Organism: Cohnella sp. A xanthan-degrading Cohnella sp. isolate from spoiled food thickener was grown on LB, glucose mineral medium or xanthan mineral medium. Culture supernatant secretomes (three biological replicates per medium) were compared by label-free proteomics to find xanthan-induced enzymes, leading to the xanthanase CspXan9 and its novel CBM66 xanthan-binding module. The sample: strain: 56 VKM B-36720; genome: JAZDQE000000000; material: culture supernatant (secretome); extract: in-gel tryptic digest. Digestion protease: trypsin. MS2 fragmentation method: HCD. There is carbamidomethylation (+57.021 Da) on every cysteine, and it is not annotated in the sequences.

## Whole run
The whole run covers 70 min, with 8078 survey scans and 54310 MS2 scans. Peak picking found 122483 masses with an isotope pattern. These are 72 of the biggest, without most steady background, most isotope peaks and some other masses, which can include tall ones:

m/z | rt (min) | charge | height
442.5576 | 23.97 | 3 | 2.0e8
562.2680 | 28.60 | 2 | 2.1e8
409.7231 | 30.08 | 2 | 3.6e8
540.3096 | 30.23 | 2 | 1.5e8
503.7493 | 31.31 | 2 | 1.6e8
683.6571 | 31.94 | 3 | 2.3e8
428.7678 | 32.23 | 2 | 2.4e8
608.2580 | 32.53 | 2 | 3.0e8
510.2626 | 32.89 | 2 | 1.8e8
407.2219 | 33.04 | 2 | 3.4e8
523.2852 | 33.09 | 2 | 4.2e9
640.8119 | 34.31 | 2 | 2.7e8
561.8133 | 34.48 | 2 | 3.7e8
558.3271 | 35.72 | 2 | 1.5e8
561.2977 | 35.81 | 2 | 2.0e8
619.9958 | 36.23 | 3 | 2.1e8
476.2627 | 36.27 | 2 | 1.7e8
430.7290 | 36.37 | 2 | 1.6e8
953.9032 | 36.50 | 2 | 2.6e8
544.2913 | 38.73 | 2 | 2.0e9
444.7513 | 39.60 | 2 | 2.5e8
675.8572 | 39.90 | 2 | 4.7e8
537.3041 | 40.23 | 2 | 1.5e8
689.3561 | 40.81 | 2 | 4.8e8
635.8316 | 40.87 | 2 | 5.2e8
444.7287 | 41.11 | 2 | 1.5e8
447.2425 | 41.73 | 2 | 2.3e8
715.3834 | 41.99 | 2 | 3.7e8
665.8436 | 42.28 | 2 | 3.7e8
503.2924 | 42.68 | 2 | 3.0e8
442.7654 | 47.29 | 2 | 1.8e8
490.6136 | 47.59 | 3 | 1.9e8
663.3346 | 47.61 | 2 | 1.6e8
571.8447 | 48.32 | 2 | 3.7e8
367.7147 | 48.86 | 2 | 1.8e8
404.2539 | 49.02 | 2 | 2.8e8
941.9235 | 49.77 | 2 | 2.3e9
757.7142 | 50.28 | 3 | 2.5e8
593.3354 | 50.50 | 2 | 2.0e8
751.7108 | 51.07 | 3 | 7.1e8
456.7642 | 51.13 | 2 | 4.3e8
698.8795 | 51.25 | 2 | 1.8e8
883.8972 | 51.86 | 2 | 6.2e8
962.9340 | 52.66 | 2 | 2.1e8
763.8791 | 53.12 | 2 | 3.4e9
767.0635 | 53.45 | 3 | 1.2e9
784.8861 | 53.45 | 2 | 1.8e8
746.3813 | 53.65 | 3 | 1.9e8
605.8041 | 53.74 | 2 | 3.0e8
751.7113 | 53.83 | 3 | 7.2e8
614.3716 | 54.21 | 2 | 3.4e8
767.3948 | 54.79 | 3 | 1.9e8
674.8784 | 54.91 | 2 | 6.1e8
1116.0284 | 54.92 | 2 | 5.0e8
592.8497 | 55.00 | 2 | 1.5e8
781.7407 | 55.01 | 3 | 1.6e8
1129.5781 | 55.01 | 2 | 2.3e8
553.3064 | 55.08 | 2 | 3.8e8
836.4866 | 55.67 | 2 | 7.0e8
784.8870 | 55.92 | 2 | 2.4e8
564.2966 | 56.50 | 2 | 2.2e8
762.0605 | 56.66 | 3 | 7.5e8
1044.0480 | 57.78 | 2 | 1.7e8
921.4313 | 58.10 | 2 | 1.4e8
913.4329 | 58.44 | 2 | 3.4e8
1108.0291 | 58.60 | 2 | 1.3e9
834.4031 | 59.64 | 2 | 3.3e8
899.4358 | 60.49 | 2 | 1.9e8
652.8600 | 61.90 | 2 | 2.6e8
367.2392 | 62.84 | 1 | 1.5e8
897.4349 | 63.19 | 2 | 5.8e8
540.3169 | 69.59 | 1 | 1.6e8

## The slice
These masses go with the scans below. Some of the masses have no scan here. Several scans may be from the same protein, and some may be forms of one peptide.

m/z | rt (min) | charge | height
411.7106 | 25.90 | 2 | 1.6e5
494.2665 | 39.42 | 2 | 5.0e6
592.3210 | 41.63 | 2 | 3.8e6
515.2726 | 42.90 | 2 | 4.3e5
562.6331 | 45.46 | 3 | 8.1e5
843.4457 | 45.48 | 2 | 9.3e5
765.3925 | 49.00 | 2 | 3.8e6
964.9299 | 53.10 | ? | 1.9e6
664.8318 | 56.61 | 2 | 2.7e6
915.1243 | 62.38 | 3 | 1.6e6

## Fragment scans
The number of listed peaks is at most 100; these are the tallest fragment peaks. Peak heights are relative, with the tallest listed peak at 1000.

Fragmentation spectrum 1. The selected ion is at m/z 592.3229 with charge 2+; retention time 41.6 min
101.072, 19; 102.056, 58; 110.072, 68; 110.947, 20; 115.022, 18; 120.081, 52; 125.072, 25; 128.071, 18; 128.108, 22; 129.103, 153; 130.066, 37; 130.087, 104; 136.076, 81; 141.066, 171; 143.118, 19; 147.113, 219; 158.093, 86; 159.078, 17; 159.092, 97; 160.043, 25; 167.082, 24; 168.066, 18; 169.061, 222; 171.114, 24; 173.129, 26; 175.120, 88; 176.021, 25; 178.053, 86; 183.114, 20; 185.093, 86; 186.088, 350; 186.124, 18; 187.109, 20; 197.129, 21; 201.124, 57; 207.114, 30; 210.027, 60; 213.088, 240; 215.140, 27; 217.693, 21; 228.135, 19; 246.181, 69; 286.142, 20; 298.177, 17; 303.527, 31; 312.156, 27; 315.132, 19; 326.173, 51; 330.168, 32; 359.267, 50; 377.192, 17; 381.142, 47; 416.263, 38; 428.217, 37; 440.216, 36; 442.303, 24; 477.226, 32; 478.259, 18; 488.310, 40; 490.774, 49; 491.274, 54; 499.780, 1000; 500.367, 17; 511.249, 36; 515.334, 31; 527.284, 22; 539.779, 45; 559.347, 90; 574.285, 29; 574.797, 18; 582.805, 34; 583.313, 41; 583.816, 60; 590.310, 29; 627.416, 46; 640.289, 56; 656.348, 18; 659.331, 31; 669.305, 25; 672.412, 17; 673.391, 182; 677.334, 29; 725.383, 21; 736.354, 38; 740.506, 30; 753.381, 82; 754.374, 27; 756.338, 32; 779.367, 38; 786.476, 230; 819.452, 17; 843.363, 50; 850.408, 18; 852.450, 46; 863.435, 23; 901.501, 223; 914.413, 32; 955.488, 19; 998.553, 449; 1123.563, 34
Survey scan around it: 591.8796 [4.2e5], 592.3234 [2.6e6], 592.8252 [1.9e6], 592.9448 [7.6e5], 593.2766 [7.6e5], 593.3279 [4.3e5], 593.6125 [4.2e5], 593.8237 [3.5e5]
Candidate sequences: unknown

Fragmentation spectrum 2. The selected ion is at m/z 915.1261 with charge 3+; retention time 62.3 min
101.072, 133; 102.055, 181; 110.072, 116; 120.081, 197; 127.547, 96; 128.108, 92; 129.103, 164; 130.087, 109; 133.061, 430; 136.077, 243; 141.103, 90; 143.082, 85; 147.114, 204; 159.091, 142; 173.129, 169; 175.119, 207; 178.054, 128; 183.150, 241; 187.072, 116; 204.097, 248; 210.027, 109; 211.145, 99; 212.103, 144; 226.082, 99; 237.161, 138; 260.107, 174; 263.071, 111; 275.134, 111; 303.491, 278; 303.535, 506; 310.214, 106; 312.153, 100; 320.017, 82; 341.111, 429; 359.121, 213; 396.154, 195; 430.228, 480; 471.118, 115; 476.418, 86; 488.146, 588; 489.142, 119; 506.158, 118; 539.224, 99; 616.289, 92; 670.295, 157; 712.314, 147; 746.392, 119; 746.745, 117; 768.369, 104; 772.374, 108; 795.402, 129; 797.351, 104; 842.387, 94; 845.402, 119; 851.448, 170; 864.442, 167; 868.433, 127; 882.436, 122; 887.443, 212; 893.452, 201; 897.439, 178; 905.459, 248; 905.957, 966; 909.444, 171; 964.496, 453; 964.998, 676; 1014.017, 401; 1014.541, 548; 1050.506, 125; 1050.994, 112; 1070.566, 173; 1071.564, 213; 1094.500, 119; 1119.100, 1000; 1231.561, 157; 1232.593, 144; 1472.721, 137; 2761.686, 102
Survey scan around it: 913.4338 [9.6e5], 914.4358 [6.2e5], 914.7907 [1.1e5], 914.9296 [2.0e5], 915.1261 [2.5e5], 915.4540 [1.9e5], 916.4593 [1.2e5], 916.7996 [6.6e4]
Candidate sequences:
1) ENDM(+15.99)PIVSLAAIIQHNTSGFASPADK with an M+1 precursor (very likely, 90%)
Peak annotations:
1119.100 y22²⁺
964.998 y19²⁺ M+1
488.146 b4-H2O
430.228 y4
964.496 y19²⁺
341.111 b3-H2O
1014.017 y20²⁺
359.121 b3
147.114 y1
893.452 precursor-CH4SO³⁺
120.081 immonium F
102.055 a1
1070.566 y21²⁺
864.442 y17²⁺
129.103 y1-H2O
1231.561 y12
1232.593 b24-NH3²⁺
1472.721 y14
101.072 immonium Q
1094.500 y11
506.158 b4
110.072 immonium H
130.087 y1-NH3
310.214 internal PIV
797.351 b7-H2O
226.082 b2-H2O
616.289 y12²⁺

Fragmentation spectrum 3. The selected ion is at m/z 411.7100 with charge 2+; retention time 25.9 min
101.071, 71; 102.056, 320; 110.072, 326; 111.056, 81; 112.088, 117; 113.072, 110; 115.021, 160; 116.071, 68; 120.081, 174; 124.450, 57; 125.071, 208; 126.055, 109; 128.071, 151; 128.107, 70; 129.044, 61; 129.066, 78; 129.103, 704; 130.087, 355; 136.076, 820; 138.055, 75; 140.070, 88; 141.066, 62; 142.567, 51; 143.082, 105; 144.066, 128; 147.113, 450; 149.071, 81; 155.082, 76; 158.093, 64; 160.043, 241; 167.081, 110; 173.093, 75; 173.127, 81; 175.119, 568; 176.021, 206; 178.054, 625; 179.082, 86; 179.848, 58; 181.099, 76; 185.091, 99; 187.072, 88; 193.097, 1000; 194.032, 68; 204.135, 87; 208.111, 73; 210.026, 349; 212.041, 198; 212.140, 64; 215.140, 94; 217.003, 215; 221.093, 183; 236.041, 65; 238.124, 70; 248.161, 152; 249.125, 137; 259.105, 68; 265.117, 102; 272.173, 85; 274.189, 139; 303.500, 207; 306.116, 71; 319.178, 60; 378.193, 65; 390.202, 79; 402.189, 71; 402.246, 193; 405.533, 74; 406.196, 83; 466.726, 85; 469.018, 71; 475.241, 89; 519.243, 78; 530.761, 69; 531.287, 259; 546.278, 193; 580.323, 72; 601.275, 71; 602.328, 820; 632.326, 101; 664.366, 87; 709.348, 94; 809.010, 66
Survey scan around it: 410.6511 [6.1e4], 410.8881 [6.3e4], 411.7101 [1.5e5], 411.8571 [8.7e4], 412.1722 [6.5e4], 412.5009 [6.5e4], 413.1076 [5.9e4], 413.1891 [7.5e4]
Candidate sequences:
1) GYAEQVR (likely, 80%)
2) anything else (long shot, 20%)
Peak annotations:
193.097 a2
602.328 y5
136.076 immonium Y
175.119 y1
102.056 immonium E
531.287 y4
402.246 y3
221.093 b2
274.189 y2
112.088 immonium R-NH3
101.071 immonium Q
158.093 y1-NH3

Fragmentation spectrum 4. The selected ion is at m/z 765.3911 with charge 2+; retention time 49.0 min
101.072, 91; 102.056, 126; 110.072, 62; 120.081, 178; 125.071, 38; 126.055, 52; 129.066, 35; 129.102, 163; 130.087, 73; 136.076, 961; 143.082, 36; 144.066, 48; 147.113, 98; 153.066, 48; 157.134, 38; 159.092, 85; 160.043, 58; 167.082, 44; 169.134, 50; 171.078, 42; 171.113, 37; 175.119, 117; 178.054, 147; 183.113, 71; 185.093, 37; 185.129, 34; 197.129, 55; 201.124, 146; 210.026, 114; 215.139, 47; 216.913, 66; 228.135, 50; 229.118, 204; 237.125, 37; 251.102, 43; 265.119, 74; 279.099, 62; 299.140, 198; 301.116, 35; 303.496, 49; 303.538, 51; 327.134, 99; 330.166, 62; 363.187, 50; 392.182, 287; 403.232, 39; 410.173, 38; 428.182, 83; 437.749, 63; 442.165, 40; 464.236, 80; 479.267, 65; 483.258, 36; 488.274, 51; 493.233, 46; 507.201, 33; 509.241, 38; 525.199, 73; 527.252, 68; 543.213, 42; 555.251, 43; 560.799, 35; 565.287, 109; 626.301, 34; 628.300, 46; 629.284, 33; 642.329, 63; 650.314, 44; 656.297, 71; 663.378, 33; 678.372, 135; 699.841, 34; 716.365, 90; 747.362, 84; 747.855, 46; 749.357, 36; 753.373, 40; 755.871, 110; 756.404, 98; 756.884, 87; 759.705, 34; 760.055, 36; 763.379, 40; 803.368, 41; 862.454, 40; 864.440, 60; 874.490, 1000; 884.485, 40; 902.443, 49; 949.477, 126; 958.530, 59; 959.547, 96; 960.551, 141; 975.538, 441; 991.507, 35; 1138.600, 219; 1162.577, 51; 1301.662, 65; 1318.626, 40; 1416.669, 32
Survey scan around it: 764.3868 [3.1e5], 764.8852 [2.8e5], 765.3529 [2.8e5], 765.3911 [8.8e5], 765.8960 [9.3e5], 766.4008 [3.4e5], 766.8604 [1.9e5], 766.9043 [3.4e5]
Candidate sequences:
1) LDYYTPVLTTSEK (near certain, 99%)
Peak annotations:
874.490 y8
136.076 immonium Y
975.538 y9
392.182 b3
1138.600 y10
229.118 b2
299.140 internal YY-CO
129.102 y1-H2O
201.124 a2
678.372 y6
102.056 immonium E
565.287 y5
327.134 internal YY
147.113 y1
756.884 precursor-NH3²⁺
428.182 internal YYT
464.236 y4
265.119 internal YT
130.087 y1-NH3
656.297 b5
527.252 a4
479.267 y9-H2O²⁺
1301.662 y11
437.749 y8²⁺
642.329 y11-H2O²⁺
279.099 internal DY
197.129 internal PV
488.274 y9²⁺
363.187 y3
169.134 internal PV-CO
215.139 internal LT
628.300 a5
555.251 b4
251.102 internal DY-CO
543.213 internal DYYT
410.173 internal YYT-H2O
237.125 internal YT-CO
560.799 y10-H2O²⁺
699.841 y12-H2O²⁺

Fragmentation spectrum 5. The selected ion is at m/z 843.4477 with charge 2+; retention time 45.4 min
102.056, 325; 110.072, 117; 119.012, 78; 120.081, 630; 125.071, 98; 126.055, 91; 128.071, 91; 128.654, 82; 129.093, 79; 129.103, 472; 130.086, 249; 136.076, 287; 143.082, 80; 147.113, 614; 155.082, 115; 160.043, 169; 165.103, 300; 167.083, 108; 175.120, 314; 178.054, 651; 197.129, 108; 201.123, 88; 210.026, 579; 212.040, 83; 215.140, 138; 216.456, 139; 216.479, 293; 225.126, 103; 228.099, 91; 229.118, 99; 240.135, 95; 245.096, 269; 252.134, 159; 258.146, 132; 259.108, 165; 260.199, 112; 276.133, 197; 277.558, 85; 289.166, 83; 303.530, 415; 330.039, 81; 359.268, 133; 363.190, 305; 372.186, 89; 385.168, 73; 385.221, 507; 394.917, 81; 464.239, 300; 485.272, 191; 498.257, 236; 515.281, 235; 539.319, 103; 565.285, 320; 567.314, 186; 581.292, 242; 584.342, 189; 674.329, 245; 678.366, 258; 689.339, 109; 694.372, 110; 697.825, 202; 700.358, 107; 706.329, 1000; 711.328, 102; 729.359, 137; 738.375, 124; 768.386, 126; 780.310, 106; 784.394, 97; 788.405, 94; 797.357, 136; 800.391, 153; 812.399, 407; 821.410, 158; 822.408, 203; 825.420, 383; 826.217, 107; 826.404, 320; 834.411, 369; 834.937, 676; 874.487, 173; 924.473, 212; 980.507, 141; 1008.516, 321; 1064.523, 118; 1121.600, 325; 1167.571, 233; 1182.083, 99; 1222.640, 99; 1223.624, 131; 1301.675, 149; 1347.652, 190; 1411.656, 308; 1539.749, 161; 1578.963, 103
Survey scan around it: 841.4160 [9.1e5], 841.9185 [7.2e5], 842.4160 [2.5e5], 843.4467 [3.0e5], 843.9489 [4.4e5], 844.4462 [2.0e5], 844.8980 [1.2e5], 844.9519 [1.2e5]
Against scan 4, the neutral mass is about 156.11 Da heavier. The peaks in common include scan 4's y1, y3, y4, y5, y6, y8 and y11. Moved by the same mass: that scan's b2 to 385.221 (b3 here), b5 to 812.399 (b6 here).
Candidate sequences:
1) RLDYYTPVLTTSEK (near certain, 99%)
Peak annotations:
834.937 precursor-NH3²⁺
147.113 y1
385.221 b3
129.103 y1-H2O
812.399 b6
102.056 immonium E
1121.600 b9
1008.516 b8
565.285 y5
363.190 y3
464.239 y4
136.076 immonium Y
678.366 y6
130.086 y1-NH3
874.487 y8
1539.749 b13
1301.675 y11
258.146 y2-H2O
1222.640 b10

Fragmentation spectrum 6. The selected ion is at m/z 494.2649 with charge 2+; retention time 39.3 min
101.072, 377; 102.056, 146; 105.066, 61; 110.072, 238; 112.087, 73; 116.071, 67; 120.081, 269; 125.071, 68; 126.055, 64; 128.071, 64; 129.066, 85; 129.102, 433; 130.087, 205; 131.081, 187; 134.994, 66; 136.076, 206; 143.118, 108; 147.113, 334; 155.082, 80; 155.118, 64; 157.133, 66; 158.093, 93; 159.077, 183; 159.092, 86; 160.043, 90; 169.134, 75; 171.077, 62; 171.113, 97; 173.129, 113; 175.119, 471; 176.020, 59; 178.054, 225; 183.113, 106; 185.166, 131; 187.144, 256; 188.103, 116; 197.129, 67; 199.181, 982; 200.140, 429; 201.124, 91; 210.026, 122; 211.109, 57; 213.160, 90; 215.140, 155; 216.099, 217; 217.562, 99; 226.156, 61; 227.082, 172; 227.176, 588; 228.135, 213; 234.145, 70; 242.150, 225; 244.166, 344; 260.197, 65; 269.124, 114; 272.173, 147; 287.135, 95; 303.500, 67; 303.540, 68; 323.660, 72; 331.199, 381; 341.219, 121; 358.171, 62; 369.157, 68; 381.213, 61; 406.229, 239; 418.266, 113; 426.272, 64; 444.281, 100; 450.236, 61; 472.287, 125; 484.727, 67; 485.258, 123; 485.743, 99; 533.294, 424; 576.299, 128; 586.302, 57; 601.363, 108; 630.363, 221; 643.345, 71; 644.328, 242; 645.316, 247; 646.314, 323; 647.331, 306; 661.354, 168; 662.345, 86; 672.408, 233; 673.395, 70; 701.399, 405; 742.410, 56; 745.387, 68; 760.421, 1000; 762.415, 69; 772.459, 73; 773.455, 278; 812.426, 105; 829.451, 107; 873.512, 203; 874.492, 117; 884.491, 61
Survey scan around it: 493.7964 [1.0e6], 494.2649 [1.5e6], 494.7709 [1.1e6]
Candidate sequences:
1) ASQAWLSPK (very likely, 90%)
Peak annotations:
129.102 y1-H2O
701.399 y6
331.199 y3
101.072 immonium Q
244.166 y2
147.113 y1
406.229 y7-H2O²⁺
630.363 y5
130.087 y1-NH3
131.081 a2
159.077 b2
485.258 precursor-H2O²⁺
269.124 b3-H2O
829.451 y7
812.426 y7-NH3
444.281 y4
287.135 b3
159.092 immonium W
426.272 y4-H2O
358.171 b4
226.156 y2-H2O
450.236 y8-NH3²⁺

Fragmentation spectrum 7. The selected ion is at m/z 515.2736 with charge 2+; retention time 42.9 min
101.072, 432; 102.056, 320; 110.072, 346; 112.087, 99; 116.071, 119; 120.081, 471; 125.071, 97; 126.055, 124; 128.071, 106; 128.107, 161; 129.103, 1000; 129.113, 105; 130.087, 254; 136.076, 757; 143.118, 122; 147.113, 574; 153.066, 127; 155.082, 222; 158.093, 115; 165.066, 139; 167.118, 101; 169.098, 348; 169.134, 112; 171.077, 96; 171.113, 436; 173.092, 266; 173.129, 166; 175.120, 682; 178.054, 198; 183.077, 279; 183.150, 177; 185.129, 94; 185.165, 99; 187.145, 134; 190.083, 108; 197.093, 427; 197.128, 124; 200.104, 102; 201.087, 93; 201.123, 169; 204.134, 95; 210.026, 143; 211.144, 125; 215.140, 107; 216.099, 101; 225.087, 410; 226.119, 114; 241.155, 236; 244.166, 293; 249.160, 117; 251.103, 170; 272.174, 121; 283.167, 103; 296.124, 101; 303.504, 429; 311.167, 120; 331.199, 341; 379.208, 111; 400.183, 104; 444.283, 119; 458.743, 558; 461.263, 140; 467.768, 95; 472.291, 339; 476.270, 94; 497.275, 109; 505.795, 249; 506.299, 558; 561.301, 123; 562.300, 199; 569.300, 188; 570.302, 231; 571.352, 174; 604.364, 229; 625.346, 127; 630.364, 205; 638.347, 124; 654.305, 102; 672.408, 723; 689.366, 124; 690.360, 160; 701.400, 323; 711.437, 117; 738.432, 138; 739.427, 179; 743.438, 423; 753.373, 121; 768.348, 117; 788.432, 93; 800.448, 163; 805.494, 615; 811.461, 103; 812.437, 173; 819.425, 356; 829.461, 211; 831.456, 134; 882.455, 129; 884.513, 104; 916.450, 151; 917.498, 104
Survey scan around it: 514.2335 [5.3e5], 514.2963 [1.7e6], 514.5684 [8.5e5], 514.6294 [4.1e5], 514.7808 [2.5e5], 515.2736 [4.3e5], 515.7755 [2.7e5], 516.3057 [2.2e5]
Compared with scan 6, this peptide measures about 42.02 Da heavier. The peaks in common include scan 6's y1, y2, y3, y4, y5, y6 and y7. Shifted by that mass: scan 6's b2 to 201.087, b4 to 400.183.
Candidate sequences:
1) (+42.01)-ASQAWLSPK (very likely, 85%)
2) anything else (long shot, 15%)
Peak annotations:
129.103 y1-H2O
147.113 y1
101.072 immonium Q
331.199 y3
701.400 y6
244.166 y2
183.077 b2-H2O
173.092 a2
130.087 y1-NH3
829.461 y7
630.364 y5
812.437 y7-NH3
444.283 y4
400.183 b4
201.087 b2

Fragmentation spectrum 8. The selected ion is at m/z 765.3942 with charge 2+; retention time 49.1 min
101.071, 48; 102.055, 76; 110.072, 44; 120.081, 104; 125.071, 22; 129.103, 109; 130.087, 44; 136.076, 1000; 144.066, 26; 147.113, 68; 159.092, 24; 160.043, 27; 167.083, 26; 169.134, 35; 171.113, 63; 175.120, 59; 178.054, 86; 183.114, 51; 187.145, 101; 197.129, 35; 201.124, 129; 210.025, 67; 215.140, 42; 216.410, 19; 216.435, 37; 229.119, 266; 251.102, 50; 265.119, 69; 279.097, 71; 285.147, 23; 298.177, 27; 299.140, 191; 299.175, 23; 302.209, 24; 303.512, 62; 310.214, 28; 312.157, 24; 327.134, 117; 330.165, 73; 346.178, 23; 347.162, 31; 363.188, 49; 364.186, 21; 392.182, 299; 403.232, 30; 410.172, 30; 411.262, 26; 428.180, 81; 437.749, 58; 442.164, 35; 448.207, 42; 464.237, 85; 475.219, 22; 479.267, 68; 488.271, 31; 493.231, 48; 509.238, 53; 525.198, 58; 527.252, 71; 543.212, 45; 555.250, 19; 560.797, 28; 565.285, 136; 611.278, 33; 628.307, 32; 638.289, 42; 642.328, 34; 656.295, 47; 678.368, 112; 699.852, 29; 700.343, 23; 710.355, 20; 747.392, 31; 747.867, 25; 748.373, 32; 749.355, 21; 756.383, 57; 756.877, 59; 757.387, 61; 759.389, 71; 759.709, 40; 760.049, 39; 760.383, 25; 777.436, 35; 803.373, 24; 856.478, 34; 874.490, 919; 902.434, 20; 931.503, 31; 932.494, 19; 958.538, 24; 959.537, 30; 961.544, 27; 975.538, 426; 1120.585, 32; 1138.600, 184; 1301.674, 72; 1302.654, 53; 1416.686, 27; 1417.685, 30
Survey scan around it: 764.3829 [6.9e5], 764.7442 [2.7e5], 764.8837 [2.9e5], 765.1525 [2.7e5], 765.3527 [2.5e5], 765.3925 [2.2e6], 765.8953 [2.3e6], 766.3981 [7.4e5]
Same precursor as scan 4 and at about the same time. Shared peaks include that scan's y5, y6, y8, y8²⁺, y9, y9²⁺, y10 and y11.
Candidate sequences:
1) LDYYTPVLTTSEK (near certain, 99%)
Peak annotations:
136.076 immonium Y
874.490 y8
975.538 y9
392.182 b3
229.119 b2
299.140 internal YY-CO
1138.600 y10
565.285 y5
201.124 a2
327.134 internal YY
678.368 y6
129.103 y1-H2O
187.145 internal LT-CO
464.237 y4
428.180 internal YYT
102.055 immonium E
1301.674 y11
527.252 a4
279.097 internal DY
265.119 internal YT
147.113 y1
479.267 y9-H2O²⁺
756.877 precursor-NH3²⁺
437.749 y8²⁺
756.383 precursor-H2O²⁺
251.102 internal DY-CO
363.188 y3
656.295 b5
543.212 internal DYYT
130.087 y1-NH3
215.140 internal LT
638.289 b5-H2O
442.164 internal DYY
777.436 y7
169.134 internal PV-CO
197.129 internal PV
856.478 y8-H2O
642.328 y11-H2O²⁺
1120.585 y10-H2O
488.271 y9²⁺
1417.685 y12 M+1
410.172 internal YYT-H2O
560.797 y10-H2O²⁺
310.214 internal PVL
298.177 internal TPV
1416.686 y12
411.262 internal TPVL
700.343 y12-NH3²⁺
364.186 a3
555.250 b4

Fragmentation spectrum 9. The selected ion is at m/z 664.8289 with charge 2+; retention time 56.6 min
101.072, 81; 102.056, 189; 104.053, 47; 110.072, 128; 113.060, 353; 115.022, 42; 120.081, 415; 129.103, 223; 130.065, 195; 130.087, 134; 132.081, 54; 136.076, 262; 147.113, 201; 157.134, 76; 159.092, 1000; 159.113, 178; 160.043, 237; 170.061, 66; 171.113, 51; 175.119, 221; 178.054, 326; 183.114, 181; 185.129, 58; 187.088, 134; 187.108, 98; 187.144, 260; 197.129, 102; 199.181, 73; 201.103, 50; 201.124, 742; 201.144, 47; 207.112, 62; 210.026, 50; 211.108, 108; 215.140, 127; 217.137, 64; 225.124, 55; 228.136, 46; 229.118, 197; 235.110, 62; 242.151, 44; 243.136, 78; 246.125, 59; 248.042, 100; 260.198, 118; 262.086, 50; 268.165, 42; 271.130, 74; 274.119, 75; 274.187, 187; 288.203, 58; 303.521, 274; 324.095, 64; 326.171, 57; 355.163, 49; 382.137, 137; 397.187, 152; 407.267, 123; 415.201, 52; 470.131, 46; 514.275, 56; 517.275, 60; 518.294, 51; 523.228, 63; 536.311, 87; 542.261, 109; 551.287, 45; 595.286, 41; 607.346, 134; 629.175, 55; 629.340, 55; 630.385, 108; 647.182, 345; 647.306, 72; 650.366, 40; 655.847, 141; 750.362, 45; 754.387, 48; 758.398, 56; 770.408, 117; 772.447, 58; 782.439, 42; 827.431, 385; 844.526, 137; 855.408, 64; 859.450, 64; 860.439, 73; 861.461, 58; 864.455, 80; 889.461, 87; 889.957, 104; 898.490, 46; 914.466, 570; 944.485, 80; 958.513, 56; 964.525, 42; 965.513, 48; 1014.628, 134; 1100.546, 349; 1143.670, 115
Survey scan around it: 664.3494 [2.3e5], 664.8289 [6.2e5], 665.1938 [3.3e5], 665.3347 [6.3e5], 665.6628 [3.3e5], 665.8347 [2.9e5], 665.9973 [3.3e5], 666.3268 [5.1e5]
Candidate sequences:
1) EVWSGYAEFLK (near certain, 99%)
Peak annotations:
159.092 immonium W
201.124 a2
914.466 y8
120.081 immonium F
827.431 y7
1100.546 y9
136.076 immonium Y
129.103 y1-H2O
147.113 y1
229.118 b2
102.056 a1
397.187 b3-H2O
130.087 y1-NH3
607.346 y5
407.267 y3
260.198 y2
770.408 y6
542.261 y9-NH3²⁺
211.108 b2-H2O
536.311 y4
274.119 internal WS
235.110 internal YA
207.112 internal YA-CO
246.125 internal WS-CO
415.201 b3
518.294 y4-H2O

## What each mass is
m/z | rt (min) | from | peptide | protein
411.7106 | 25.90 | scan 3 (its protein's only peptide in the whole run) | GYAEQVR (uncertain) | YhcN/YlaJ family sporulation lipoprotein (A0ABT6TCK5), if the peptide is right (rests on one peptide)
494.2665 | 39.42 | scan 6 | ASQAWLSPK | ABC transporter substrate-binding protein (A0ABT6THI5)
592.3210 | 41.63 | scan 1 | unknown | -
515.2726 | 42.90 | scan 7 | (+42.01)-ASQAWLSPK | ABC transporter substrate-binding protein (A0ABT6THI5)
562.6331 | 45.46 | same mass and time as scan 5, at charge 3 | RLDYYTPVLTTSEK | ABC transporter substrate-binding protein (A0ABT6THI5)
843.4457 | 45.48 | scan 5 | RLDYYTPVLTTSEK | ABC transporter substrate-binding protein (A0ABT6THI5)
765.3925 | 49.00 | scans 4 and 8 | LDYYTPVLTTSEK | ABC transporter substrate-binding protein (A0ABT6THI5)
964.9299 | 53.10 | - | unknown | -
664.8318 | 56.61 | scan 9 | EVWSGYAEFLK | ABC transporter substrate-binding protein (A0ABT6THI5)
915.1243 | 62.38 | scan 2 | ENDM(+15.99)PIVSLAAIIQHNTSGFASPADK with an M+1 precursor | ABC transporter substrate-binding protein (A0ABT6THI5)

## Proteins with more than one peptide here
- Scans 2, 4, 5, 6, 7, 8 and 9: 5 peptides of ABC transporter substrate-binding protein (KB449_15120, A0ABT6THI5, Cohnella hashimotonis). These scans cover residues 130-155, 244-257, 305-313 and 327-337 of its 360 residues.